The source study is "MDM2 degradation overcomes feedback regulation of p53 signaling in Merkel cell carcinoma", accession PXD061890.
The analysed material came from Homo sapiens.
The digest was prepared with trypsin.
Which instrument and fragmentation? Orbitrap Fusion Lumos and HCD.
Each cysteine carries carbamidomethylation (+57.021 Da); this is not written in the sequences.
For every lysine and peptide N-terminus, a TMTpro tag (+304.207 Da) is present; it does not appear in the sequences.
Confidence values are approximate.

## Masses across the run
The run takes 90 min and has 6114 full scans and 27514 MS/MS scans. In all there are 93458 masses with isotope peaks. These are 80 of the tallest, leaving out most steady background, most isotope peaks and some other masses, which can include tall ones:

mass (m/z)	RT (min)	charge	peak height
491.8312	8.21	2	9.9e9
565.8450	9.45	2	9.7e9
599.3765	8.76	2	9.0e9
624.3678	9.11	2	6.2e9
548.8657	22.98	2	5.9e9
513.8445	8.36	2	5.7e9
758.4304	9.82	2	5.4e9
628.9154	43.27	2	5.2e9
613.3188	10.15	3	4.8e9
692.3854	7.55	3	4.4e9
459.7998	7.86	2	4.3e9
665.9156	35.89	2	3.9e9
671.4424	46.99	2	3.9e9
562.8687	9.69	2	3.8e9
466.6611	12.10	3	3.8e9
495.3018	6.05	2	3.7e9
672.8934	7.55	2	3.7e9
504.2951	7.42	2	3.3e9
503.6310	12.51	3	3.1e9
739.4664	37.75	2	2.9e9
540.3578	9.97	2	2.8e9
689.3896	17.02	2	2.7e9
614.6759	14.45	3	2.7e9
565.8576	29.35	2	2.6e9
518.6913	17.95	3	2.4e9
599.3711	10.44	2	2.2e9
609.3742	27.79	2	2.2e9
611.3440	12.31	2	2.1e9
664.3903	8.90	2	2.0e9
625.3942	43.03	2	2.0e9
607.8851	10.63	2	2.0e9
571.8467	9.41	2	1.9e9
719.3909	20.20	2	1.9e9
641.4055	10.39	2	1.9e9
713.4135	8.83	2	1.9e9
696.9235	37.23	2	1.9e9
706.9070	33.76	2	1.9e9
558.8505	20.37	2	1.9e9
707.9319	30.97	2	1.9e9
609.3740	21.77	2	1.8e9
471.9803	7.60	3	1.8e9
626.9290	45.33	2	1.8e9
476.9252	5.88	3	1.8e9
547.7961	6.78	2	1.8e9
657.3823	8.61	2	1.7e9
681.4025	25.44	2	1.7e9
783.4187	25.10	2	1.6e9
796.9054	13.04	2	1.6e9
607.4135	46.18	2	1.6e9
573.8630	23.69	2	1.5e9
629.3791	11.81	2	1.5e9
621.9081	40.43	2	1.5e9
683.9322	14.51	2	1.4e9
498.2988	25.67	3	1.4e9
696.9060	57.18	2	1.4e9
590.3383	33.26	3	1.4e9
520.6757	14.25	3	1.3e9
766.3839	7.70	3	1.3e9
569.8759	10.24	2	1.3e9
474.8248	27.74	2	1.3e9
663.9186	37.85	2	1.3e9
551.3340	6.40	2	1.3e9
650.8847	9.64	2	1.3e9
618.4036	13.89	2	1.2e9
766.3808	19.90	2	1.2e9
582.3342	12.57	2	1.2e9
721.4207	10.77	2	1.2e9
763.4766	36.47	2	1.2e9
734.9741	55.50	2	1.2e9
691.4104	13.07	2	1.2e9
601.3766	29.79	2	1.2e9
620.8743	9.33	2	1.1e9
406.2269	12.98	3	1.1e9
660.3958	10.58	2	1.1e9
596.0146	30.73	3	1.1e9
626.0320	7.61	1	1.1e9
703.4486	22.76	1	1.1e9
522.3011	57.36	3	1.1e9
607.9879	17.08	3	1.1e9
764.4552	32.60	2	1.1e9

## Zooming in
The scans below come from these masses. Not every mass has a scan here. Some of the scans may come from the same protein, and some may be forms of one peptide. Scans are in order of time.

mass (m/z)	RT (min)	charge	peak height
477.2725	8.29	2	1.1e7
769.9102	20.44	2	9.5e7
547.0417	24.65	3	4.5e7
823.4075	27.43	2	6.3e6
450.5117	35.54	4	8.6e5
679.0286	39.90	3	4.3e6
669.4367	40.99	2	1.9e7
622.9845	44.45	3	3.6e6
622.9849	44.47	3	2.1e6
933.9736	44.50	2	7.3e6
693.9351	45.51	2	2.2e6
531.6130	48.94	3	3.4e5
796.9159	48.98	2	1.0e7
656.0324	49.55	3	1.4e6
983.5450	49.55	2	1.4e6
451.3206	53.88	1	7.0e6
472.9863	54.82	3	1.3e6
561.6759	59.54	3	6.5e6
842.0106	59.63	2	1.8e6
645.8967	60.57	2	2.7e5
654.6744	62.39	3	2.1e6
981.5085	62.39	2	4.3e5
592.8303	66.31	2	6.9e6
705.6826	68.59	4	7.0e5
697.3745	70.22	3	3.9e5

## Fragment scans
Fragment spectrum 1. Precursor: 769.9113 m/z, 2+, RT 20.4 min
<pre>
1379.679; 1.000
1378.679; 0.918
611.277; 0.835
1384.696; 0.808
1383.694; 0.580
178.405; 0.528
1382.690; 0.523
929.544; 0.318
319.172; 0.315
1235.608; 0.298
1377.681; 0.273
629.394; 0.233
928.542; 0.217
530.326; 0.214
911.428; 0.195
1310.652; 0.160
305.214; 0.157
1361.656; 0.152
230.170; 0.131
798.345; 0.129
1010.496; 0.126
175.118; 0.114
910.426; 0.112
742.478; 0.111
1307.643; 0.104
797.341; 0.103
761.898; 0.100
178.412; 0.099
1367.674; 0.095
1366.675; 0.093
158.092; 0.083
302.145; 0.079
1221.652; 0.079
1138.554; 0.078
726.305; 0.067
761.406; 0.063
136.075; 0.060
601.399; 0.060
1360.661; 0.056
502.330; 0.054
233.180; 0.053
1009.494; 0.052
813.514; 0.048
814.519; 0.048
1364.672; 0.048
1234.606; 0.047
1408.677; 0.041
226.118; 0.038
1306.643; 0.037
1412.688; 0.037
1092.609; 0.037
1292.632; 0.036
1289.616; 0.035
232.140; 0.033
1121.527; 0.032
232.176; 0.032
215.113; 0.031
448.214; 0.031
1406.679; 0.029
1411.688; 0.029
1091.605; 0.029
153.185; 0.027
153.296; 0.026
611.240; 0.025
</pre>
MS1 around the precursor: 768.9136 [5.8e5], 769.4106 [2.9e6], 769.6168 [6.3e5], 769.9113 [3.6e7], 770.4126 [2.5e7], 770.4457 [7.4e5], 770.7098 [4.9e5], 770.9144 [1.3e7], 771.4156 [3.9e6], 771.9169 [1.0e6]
Peak labels: -
Candidate sequences: unidentified

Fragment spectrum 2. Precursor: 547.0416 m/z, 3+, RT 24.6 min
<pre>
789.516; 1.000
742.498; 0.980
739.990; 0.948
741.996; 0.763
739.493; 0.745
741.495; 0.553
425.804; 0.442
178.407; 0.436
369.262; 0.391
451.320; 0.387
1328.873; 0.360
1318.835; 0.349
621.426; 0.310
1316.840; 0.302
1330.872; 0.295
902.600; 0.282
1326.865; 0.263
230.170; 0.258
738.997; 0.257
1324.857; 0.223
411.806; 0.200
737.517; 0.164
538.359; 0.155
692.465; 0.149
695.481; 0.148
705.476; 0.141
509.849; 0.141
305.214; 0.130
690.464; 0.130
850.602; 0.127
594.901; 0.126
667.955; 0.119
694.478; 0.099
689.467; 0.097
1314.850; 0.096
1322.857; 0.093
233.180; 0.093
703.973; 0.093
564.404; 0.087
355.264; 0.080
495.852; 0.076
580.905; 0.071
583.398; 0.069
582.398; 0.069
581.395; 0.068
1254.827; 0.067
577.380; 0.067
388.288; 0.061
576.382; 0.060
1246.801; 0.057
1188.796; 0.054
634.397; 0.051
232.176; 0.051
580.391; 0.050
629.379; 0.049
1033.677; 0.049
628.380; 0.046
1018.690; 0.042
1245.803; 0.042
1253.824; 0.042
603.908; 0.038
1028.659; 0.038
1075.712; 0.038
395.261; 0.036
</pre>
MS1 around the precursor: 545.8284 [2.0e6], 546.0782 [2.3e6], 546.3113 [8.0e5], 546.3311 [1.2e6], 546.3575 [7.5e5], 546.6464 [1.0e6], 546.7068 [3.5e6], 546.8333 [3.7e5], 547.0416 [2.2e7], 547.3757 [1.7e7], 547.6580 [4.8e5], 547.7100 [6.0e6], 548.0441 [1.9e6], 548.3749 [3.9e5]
Peak labels:
ion	m/z
whole tag	305.214
b1(2+)	369.262
y5(2+)	395.261
b2(2+)	425.804
y1	451.320
b4(2+)	509.849
b5(2+)	538.359
y2	564.404
b6(2+)	594.901
y3	621.426
y4	692.465
b1	737.517
y5	789.516
b2	850.602
y6	902.600
b4	1018.690
b5	1075.712
b6	1188.796
Candidate sequences:
1. KLPAGIK - secure, 99%
Protein: Cholesterol transporter ABCA5 (ABCA5, Q8WWZ7)

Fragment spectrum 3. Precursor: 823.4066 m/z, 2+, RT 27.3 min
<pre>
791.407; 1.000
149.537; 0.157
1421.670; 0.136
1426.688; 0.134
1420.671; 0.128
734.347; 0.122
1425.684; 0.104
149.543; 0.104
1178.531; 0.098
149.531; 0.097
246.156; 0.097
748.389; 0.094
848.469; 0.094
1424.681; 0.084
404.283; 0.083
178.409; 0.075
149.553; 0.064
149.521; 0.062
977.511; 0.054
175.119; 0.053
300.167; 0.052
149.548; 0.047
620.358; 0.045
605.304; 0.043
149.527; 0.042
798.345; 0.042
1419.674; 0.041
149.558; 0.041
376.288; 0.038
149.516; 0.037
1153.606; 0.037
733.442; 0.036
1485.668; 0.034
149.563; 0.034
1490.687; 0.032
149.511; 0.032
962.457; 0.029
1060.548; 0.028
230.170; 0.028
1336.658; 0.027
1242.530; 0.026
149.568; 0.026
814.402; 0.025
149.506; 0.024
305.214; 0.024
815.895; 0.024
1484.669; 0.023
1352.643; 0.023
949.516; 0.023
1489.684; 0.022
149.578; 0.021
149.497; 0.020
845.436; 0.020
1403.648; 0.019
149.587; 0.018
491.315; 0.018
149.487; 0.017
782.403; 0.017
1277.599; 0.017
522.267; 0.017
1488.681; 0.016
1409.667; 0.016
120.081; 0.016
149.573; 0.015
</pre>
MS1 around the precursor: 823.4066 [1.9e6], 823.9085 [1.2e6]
Peak labels:
ion	m/z
immonium F	120.081
y1	175.119
y2	246.156
whole tag	305.214
a1	376.288
b1	404.283
b2	491.315
y4	522.267
y5-CH4SO	605.304
b3	620.358
b4	733.442
y6-CH4SO	734.347
prec-CH4SO(2+)	791.407
y6	798.345
prec-H2O(2+)	814.402
b5	848.469
a6	949.516
y8-CH4SO	962.457
b6	977.511
b7-CH4SO	1060.548
y10-CH4SO	1178.531
y10	1242.530
b9-CH4SO	1336.658
Candidate sequences:
1. VSEIDEM[Oxidation]FEAR - secure, 99%
Protein: Cholesterol transporter ABCA5 (ABCA5, Q8WWZ7)

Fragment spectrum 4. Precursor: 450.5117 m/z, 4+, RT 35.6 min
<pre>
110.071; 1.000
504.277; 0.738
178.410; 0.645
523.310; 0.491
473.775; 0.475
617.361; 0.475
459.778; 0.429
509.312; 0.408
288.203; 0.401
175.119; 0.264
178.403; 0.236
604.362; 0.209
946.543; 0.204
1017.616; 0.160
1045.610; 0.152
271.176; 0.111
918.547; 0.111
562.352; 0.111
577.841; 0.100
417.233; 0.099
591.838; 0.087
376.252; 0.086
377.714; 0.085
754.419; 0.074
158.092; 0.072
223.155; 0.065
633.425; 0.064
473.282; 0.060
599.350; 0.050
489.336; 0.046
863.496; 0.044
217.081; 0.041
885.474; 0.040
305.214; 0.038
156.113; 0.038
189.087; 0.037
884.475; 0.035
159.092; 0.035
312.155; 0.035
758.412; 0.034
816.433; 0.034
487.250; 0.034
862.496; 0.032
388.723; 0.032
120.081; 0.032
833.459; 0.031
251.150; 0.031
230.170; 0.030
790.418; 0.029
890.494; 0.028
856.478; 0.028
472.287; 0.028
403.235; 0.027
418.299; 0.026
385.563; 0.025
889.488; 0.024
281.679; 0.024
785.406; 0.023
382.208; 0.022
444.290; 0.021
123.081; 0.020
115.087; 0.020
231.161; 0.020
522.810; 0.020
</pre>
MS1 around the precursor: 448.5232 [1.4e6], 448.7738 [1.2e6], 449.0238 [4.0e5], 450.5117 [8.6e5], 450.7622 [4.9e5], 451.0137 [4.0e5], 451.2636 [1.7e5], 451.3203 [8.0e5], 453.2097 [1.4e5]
Peak labels:
ion	m/z
immonium H	110.071
y1-NH3	158.092
immonium W	159.092
y1	175.119
internal SE-CO	189.087
internal SE	217.081
internal HI-CO	223.155
b1(2+)	231.161
internal HI	251.150
y2-NH3	271.176
y2	288.203
whole tag	305.214
y6(2+)	377.714
b3(2+)	388.723
b4(2+)	417.233
b5(2+)	473.775
y4-NH3	487.250
y4	504.277
b6(2+)	523.310
b7(2+)	591.838
y5-H2O	599.350
y5	617.361
y6	754.419
b4-NH3	816.433
b4	833.459
a5	918.547
b5	946.543
a6	1017.616
b6	1045.610
Candidate sequences:
1. RWEGLVHISELR - secure, 99%
Protein: ATP-dependent RNA helicase DHX8 (DHX8, Q14562)

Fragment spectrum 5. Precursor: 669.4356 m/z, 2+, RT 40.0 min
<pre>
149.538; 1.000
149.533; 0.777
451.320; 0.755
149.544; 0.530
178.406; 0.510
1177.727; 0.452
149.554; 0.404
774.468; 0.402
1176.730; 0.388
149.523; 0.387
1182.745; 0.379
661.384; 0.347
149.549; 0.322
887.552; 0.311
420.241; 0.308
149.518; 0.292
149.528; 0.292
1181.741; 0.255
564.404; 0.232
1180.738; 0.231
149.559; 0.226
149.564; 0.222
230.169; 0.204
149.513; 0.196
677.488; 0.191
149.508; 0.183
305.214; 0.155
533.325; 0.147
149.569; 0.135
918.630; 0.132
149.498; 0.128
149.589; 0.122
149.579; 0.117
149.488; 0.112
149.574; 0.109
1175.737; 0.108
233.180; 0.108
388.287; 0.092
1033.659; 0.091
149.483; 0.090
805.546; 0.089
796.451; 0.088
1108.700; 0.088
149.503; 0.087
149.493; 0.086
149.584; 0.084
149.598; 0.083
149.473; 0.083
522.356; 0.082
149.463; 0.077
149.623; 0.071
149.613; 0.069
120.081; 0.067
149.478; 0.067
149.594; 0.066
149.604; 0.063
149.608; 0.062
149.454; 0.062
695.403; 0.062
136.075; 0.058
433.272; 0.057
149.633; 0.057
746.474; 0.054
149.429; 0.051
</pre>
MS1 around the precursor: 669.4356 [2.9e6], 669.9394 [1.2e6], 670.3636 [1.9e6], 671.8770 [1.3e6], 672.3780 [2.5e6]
Peak labels:
ion	m/z
whole tag	305.214
b1	420.241
y1	451.320
b2	533.325
y2	564.404
b4	661.384
y3	677.488
a5	746.474
b5	774.468
y5	805.546
b6	887.552
y6	918.630
Candidate sequences:
1. DLAGLLK - uncertain, 60%
2. DIAGLLK - outside chance, 35%
The sequence fits with Ile and with Leu.
Protein: 1-acyl-sn-glycerol-3-phosphate acyltransferase delta (AGPAT4, Q9NRZ5) (or a close relative)

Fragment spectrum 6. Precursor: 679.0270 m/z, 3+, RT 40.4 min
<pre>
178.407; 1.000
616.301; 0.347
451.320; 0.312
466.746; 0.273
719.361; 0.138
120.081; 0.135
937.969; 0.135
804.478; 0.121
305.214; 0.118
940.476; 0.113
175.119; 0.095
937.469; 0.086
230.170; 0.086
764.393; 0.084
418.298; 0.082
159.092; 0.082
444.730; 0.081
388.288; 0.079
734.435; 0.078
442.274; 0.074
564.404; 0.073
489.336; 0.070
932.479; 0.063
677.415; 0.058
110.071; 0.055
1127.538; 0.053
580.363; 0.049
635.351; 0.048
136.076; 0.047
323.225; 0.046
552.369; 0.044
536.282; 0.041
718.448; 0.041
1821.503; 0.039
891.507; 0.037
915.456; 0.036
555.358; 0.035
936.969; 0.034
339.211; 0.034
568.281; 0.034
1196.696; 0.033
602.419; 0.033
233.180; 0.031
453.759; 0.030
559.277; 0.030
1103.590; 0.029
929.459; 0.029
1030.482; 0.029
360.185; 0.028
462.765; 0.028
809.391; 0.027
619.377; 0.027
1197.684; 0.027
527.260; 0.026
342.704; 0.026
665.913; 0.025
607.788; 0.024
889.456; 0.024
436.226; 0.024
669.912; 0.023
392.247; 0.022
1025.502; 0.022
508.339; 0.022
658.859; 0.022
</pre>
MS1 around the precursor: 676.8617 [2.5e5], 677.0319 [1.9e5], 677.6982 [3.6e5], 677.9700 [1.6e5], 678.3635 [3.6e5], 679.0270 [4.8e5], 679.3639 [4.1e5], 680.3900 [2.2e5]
Peak labels:
ion	m/z
immonium F	120.081
immonium W	159.092
y1	175.119
whole tag	305.214
y6(2+)	360.185
b1	418.298
y8(2+)	466.746
b2	489.336
b3	602.419
y11-NH3(2+)	607.788
y11(2+)	616.301
b10(2+)	658.859
y6	719.361
b5	804.478
y15(2+)	809.391
b6	891.507
y8-NH3	915.456
y8	932.479
y9-NH3	1030.482
b8	1103.590
y10-NH3	1127.538
Candidate sequences:
1. LALSDSPDGRPGGFWR - secure, 99%
Protein: Voltage-gated potassium channel KCNC1 (KCNC1, P48547)

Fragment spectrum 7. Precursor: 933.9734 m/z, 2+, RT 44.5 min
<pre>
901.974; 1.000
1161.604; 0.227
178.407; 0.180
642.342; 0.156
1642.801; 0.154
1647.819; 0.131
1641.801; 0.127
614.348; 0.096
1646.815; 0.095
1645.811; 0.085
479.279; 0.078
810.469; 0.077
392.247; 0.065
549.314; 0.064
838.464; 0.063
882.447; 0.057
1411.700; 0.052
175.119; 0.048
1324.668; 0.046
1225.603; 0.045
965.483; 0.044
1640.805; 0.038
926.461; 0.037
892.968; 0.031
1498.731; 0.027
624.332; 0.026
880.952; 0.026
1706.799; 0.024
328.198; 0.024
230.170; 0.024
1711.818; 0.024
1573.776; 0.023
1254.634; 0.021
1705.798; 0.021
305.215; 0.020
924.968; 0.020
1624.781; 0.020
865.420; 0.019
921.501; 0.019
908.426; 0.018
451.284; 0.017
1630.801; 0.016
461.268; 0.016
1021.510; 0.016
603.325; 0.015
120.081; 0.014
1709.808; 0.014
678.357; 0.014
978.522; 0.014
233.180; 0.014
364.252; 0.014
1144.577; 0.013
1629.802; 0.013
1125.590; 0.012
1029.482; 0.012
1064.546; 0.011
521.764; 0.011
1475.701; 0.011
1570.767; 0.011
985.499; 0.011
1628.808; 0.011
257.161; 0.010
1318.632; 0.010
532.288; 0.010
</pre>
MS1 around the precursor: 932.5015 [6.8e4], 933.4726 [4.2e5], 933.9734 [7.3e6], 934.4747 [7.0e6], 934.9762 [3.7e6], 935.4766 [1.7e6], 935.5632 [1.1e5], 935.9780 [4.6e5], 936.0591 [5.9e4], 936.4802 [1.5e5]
Peak labels:
ion	m/z
immonium F	120.081
y1	175.119
y2-NH3	257.161
whole tag	305.215
a1	364.252
b1	392.247
a2	451.284
b2-H2O	461.268
b2	479.279
y4-NH3	532.288
y4	549.314
a3	614.348
b3-H2O	624.332
b3	642.342
y5	678.357
a5	810.469
b5	838.464
y7-NH3	865.420
y7	882.447
prec-CH4SO(2+)	901.974
b6-CH4SO	921.501
prec-H2O(2+)	924.968
y8-CH4SO	965.483
b7-CH4SO	978.522
b6	985.499
y8	1029.482
y9-CH4SO	1064.546
b8-CH4SO	1125.590
y10-CH4SO	1161.604
y10	1225.603
b9-CH4SO	1254.634
b9	1318.632
y11-CH4SO	1324.668
y12-CH4SO	1411.700
y12	1475.701
Candidate sequences:
1. SSYPVM[Oxidation]GFEFQVR - secure, 99%
Protein: WD repeat and FYVE domain-containing protein 1 (WDFY1, Q8IWB7)

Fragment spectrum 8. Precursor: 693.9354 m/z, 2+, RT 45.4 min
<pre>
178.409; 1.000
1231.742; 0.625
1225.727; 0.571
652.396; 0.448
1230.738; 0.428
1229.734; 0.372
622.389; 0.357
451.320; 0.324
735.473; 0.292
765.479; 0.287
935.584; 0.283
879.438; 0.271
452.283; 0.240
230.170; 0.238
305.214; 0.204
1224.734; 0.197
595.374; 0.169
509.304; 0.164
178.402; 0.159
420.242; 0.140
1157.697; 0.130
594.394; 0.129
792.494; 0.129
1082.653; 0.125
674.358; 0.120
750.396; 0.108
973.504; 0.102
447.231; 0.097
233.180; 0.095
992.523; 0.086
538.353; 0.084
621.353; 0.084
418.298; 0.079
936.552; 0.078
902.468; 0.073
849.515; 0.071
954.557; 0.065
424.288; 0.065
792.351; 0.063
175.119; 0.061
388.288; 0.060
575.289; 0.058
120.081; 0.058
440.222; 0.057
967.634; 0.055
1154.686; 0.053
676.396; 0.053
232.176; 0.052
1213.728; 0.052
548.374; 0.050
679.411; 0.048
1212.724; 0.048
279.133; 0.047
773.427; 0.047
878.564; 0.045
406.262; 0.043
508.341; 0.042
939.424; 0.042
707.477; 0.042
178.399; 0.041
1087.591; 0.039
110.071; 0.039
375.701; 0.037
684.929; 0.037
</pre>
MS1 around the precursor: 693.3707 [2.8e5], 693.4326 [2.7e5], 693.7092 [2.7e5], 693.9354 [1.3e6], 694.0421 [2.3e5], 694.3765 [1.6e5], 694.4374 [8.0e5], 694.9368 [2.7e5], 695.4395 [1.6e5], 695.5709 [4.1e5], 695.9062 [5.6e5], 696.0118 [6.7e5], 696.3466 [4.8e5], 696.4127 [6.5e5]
Peak labels:
ion	m/z
immonium F	120.081
whole tag	305.214
a1	424.288
y1	451.320
b1	452.283
b2	509.304
y2	538.353
a3	594.394
y3	595.374
b3	622.389
y4	652.396
prec-H2O(2+)	684.929
a4	707.477
b4	735.473
y5	765.479
b5	792.494
b6	849.515
y6	878.564
y7	935.584
b7	936.552
Candidate sequences:
1. FGLLGGSK - secure, 99%
Protein: 1-acyl-sn-glycerol-3-phosphate acyltransferase delta (AGPAT4, Q9NRZ5)
Likely also present: TSQEELLAEVVQGQSR, charge 3, m/z 693.37; its peaks: y1 175.119, y4 447.231, y5 575.289, b3 621.353, y6 674.358, b4 750.396, y7 773.427, b5 879.438, y8 902.468, y9 973.504, b6 992.523

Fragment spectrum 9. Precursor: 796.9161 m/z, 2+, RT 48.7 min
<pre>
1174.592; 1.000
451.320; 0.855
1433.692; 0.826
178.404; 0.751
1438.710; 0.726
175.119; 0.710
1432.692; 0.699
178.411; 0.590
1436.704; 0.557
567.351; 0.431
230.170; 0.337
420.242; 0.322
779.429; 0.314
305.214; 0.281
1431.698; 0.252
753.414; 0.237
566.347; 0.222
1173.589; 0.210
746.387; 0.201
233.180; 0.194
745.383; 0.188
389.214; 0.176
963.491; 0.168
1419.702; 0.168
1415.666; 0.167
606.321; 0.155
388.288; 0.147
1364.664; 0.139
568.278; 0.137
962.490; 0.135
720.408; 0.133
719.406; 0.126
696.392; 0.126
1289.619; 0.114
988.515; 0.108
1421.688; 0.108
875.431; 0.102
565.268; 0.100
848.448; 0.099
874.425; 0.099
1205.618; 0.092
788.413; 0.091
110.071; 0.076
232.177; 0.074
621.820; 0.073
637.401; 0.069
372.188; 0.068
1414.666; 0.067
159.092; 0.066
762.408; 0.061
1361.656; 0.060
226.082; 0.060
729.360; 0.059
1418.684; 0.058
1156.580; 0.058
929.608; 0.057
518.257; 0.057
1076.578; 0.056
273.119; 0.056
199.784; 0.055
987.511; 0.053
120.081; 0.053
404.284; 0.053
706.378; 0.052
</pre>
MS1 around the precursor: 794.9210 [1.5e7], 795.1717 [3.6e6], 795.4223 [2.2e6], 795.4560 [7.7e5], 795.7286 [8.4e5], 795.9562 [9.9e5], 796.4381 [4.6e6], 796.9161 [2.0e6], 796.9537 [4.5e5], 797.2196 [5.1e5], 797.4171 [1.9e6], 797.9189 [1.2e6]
Peak labels:
ion	m/z
immonium W	159.092
y1	175.119
y2-NH3	273.119
whole tag	305.214
y3-NH3	372.188
y3	389.214
b1	420.242
y4	518.257
b2	606.321
b3	719.406
y6	745.383
b4	848.448
y7	874.425
y7+i	875.431
b5	962.490
y8	987.511
y9	1173.589
Candidate sequences:
1. DWIENLEVDR - secure, 99%
Protein: Cholesterol transporter ABCA5 (ABCA5, Q8WWZ7)

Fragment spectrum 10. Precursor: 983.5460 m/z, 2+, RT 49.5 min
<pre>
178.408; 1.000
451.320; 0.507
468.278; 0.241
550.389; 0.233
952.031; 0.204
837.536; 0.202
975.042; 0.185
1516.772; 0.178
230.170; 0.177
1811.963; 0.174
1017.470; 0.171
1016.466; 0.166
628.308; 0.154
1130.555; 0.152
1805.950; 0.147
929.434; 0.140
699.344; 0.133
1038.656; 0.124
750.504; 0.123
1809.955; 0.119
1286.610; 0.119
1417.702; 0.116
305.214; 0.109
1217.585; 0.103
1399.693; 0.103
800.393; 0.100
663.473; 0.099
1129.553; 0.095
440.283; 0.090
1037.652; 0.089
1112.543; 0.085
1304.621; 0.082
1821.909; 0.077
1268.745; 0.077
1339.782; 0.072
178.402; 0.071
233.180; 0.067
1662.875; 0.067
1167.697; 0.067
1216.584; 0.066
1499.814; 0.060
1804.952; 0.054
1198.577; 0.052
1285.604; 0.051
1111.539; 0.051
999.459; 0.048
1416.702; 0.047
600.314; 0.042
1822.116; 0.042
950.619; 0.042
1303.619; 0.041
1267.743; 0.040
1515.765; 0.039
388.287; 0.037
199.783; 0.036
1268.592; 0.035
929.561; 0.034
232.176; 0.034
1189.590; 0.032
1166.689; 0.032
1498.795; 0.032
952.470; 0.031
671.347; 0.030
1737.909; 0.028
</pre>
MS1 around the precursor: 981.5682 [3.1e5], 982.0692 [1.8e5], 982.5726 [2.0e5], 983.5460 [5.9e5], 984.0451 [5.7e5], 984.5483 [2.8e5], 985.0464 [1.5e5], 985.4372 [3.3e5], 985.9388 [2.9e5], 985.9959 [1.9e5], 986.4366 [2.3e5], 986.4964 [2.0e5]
Peak labels:
ion	m/z
whole tag	305.214
a1	440.283
y1	451.320
b1	468.278
y2	550.389
a2	600.314
b2	628.308
y3	663.473
a3	671.347
b3	699.344
y4	750.504
b4	800.393
y5	837.536
b5	929.434
y6	950.619
b6	1016.466
b6+i	1017.470
y7	1037.652
b7-H2O	1111.539
b7	1129.553
y8	1166.689
b8-H2O	1198.577
b8	1216.584
y9	1267.743
b9-H2O	1285.604
b9	1303.619
b10	1416.702
b11	1515.765
Candidate sequences:
1. YCATESLSSLVK - secure, 99%
Protein: Cholesterol transporter ABCA5 (ABCA5, Q8WWZ7)

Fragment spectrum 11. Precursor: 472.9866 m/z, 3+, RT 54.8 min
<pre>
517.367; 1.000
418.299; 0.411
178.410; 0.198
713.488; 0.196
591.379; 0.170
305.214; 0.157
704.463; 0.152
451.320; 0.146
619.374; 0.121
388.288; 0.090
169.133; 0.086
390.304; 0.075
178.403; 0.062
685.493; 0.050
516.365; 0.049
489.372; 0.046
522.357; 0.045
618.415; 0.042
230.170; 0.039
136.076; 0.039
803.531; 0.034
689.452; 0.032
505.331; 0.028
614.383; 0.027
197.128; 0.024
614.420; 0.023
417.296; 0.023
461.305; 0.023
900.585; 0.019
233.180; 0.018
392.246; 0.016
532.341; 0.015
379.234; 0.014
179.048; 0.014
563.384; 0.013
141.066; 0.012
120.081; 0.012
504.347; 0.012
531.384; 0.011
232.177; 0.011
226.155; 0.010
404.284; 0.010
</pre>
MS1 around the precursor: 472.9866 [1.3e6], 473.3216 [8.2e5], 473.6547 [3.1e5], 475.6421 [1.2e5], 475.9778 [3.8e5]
Peak labels:
ion	m/z
internal S[Dehydrated]A	141.066
internal VP-CO	169.133
internal VP	197.128
whole tag	305.214
internal PVLS[Dehydrated]	379.234
a1	390.304
b1	418.299
y1	451.320
a2	489.372
y2-H2O	504.347
y2-NH3	505.331
b2	517.367
y2	522.357
y3	591.379
b3	614.420
a4	685.493
y4	704.463
b4	713.488
y5	803.531
y6	900.585
Candidate sequences:
1. LVPVLS[Dehydrated]AK - probable, 90%
Protein: Transaldolase (TALDO1, P37837)

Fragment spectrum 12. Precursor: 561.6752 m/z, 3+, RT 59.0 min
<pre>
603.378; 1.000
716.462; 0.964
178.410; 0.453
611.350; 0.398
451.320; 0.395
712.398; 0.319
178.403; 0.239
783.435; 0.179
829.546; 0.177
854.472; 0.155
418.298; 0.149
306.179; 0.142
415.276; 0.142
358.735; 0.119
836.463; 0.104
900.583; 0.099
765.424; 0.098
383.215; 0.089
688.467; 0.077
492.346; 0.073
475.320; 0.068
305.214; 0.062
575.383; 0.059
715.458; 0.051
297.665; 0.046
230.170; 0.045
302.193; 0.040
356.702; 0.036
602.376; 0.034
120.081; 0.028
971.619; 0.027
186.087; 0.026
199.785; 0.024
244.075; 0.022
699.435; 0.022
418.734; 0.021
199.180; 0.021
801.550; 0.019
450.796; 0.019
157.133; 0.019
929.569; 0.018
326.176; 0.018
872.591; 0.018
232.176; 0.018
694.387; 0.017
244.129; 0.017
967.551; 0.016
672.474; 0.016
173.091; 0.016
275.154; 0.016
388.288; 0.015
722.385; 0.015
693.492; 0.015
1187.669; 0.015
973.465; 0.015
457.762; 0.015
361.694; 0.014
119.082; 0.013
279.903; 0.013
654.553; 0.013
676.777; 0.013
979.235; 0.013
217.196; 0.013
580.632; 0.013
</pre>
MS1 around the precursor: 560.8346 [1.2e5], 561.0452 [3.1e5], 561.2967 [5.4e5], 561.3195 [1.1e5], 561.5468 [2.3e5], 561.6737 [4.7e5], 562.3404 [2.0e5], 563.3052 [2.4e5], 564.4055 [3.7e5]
Peak labels:
ion	m/z
internal AT	173.091
internal GQ	186.087
internal AAT	244.129
y2-NH3(2+)	297.665
whole tag	305.214
y2(2+)	306.179
y3(2+)	356.702
y4-H2O(2+)	383.215
b1	418.298
y5-H2O(2+)	418.734
y1	451.320
b2	475.320
a3	575.383
b3	603.378
y2	611.350
a4	688.467
y3-H2O	694.387
b4-NH3	699.435
y3	712.398
b4	716.462
y4-H2O	765.424
y4	783.435
a5	801.550
b5	829.546
y5-H2O	836.463
y5	854.472
a6	872.591
b6	900.583
y6	967.551
b7	971.619
Candidate sequences:
1. LGQLLAATCK - secure, 99%
Protein: Integrator complex subunit 8 (INTS8, Q75QN2)

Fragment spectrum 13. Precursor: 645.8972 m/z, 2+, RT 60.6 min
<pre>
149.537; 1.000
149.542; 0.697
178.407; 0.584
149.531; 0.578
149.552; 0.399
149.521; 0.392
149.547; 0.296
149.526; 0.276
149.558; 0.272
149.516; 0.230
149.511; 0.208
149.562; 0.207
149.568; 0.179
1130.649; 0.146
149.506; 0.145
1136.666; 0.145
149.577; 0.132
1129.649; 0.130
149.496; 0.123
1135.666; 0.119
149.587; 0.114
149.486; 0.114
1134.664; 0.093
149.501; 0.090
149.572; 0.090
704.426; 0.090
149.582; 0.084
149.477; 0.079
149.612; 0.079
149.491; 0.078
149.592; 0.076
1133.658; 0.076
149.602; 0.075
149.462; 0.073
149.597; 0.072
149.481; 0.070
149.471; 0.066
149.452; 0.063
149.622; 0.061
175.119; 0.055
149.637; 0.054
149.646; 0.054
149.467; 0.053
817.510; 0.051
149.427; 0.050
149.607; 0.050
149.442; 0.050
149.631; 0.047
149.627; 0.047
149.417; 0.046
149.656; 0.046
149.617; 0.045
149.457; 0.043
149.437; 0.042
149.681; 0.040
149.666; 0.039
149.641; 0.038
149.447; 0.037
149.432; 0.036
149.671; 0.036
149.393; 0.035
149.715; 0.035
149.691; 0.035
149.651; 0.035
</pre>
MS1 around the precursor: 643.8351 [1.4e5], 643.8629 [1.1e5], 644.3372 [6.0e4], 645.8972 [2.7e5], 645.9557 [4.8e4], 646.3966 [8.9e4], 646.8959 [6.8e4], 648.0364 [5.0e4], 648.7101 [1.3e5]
Peak labels:
ion	m/z
y1	175.119
b4	704.426
b5	817.510
Candidate sequences:
1. TLANILWR - probable, 90%
Protein: Follistatin-related protein 4 (FSTL4, Q6MZW2) (or a close relative)

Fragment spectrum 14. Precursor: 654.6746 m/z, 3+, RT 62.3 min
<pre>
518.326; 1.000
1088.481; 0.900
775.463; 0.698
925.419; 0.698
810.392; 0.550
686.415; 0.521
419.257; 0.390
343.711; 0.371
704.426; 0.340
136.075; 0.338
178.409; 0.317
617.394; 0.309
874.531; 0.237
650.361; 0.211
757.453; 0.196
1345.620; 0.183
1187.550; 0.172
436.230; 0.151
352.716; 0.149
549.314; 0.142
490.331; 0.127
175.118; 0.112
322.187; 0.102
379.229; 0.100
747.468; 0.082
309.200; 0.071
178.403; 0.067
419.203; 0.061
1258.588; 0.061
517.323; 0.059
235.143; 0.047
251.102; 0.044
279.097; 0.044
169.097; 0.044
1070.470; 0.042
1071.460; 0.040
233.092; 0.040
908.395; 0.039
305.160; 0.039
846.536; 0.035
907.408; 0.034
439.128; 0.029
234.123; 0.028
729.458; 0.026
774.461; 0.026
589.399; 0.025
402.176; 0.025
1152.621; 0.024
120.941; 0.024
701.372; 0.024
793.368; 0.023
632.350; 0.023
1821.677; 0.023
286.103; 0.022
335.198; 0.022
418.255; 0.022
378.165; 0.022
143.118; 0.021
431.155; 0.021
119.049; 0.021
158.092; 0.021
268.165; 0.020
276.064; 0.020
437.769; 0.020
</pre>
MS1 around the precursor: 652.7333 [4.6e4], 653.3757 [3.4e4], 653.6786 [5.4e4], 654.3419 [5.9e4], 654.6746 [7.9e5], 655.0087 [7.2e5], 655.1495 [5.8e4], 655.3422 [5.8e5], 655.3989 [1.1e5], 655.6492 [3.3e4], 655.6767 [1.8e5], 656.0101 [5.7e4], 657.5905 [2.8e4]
Peak labels:
ion	m/z
immonium Y	136.075
y1-NH3	158.092
y1	175.118
internal YD-CO	251.102
internal DC	276.064
internal YD	279.097
y2-NH3	305.160
y2	322.187
internal VYD	378.165
y3-NH3	419.203
b1	419.257
y3	436.230
internal YDC	439.128
a2	490.331
b2	518.326
y4	549.314
a3	589.399
b3	617.394
y5-H2O	632.350
y5	650.361
b4-H2O	686.415
b4	704.426
a5	747.468
b5-H2O	757.453
b5	775.463
y6-NH3	793.368
y6	810.392
a6	846.536
b6	874.531
y7-H2O	907.408
y7-NH3	908.395
y7	925.419
y8-H2O	1070.470
y8-NH3	1071.460
y8	1088.481
b8	1152.621
y9	1187.550
y10	1258.588
y11	1345.620
Candidate sequences:
1. NVVSAVYDCTLNFR - secure, 99%
Protein: 1-acyl-sn-glycerol-3-phosphate acyltransferase delta (AGPAT4, Q9NRZ5)

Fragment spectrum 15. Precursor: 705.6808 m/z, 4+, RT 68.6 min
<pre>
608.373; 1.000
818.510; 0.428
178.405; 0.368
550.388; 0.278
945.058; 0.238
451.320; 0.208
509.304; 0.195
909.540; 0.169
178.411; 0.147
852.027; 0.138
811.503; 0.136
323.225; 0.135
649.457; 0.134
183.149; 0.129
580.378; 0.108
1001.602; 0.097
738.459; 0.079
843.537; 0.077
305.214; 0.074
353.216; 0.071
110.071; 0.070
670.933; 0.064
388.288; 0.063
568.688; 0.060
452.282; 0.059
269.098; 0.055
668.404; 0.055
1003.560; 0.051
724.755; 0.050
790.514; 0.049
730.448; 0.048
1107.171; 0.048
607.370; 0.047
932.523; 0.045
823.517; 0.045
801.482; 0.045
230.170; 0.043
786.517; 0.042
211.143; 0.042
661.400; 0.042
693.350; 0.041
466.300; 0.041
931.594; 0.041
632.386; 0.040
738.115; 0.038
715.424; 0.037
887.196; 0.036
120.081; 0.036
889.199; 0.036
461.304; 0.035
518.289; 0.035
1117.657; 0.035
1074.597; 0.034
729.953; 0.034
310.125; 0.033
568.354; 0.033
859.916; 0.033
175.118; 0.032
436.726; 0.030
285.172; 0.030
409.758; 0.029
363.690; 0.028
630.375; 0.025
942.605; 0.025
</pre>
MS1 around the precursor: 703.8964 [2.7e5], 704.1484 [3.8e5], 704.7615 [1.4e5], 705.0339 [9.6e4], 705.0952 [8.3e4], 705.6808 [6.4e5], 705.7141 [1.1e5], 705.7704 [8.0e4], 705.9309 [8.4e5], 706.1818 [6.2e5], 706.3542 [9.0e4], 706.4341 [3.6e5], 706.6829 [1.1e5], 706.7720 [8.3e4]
Peak labels: -
Candidate sequences: no confident match

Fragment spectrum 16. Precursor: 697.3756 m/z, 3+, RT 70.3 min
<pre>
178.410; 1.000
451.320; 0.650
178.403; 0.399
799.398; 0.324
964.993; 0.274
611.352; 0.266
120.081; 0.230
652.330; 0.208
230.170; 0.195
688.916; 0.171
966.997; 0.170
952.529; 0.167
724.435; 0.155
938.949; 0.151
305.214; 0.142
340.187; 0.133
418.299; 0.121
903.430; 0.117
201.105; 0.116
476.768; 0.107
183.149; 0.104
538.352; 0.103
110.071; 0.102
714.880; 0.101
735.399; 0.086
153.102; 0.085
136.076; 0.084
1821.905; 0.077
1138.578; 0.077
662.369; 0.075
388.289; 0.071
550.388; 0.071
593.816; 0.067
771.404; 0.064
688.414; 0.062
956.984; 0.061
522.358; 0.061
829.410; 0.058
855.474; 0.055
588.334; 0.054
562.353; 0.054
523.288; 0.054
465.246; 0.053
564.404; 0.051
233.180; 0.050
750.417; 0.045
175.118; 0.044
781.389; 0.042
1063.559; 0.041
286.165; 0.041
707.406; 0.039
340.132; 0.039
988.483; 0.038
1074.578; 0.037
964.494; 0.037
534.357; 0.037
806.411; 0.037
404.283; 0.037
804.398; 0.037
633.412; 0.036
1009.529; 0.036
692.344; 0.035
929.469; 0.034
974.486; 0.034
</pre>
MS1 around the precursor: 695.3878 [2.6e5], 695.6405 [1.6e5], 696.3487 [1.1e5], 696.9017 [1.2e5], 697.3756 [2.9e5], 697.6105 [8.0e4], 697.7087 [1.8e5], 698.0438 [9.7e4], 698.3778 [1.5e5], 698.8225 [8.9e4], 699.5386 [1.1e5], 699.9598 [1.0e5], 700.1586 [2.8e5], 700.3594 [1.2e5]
Peak labels:
ion	m/z
immonium F	120.081
whole tag	305.214
internal PLE	340.187
y1	451.320
y5(2+)	476.768
b2	523.288
b3-CH4SO	588.334
y2	611.352
b3	652.330
y3-NH3	707.406
y3	724.435
b4-CH4SO	735.399
a4	771.404
b4-H2O	781.389
b4	799.398
y4	855.474
y5	952.529
b6	1009.529
y6-H2O	1063.559
b7-CH4SO	1074.578
b7	1138.578
Candidate sequences:
1. M[Oxidation]AEFPLEPMLCK - probable, 90%
Protein: ATP-dependent RNA helicase DHX8 (DHX8, Q14562)

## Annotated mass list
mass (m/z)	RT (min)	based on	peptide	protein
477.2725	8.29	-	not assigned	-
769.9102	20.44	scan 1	not assigned	-
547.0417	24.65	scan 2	KLPAGIK	ABCA5
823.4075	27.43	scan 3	VSEIDEM[Oxidation]FEAR	ABCA5
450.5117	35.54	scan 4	RWEGLVHISELR	DHX8
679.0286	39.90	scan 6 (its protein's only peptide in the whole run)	LALSDSPDGRPGGFWR	KCNC1 (rests on one peptide)
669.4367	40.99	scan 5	DLAGLLK (I or L uncertain)	AGPAT4 (or a close relative)
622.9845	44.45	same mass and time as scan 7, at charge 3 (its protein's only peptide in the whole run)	SSYPVM[Oxidation]GFEFQVR	WDFY1 (rests on one peptide)
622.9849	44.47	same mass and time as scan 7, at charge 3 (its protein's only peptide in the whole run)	SSYPVM[Oxidation]GFEFQVR	WDFY1 (rests on one peptide)
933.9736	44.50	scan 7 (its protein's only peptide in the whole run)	SSYPVM[Oxidation]GFEFQVR	WDFY1 (rests on one peptide)
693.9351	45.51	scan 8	FGLLGGSK	AGPAT4
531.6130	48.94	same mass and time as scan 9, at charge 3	DWIENLEVDR	ABCA5
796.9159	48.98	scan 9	DWIENLEVDR	ABCA5
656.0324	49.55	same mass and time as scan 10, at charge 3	YCATESLSSLVK	ABCA5
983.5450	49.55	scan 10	YCATESLSSLVK	ABCA5
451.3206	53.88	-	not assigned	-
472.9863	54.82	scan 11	LVPVLS[Dehydrated]AK	TALDO1
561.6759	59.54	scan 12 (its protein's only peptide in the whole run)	LGQLLAATCK	INTS8 (rests on one peptide)
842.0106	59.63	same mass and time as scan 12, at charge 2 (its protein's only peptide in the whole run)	LGQLLAATCK	INTS8 (rests on one peptide)
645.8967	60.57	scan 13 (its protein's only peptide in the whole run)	TLANILWR	FSTL4 (or a close relative) (rests on one peptide)
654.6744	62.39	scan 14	NVVSAVYDCTLNFR	AGPAT4
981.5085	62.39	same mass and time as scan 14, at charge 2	NVVSAVYDCTLNFR	AGPAT4
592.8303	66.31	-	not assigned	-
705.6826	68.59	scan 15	not assigned	-
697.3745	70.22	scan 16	M[Oxidation]AEFPLEPMLCK	DHX8

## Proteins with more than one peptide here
- Scans 2, 3, 9 and 10: 4 peptides of Cholesterol transporter ABCA5 (ABCA5, Q8WWZ7). These scans cover residues 545-555, 717-728, 1432-1438 and 1536-1545 of its 1642 residues.
- Scans 4 and 16: 2 peptides of ATP-dependent RNA helicase DHX8 (DHX8, Q14562). These scans cover residues 290-301 and 980-991 of its 1220 residues.
- Scans 5, 8 and 14: 3 peptides of 1-acyl-sn-glycerol-3-phosphate acyltransferase delta (AGPAT4, Q9NRZ5). These scans cover residues 2-8, 112-119 and 220-233 of its 378 residues. 1 of the peptides could also come from a close relative.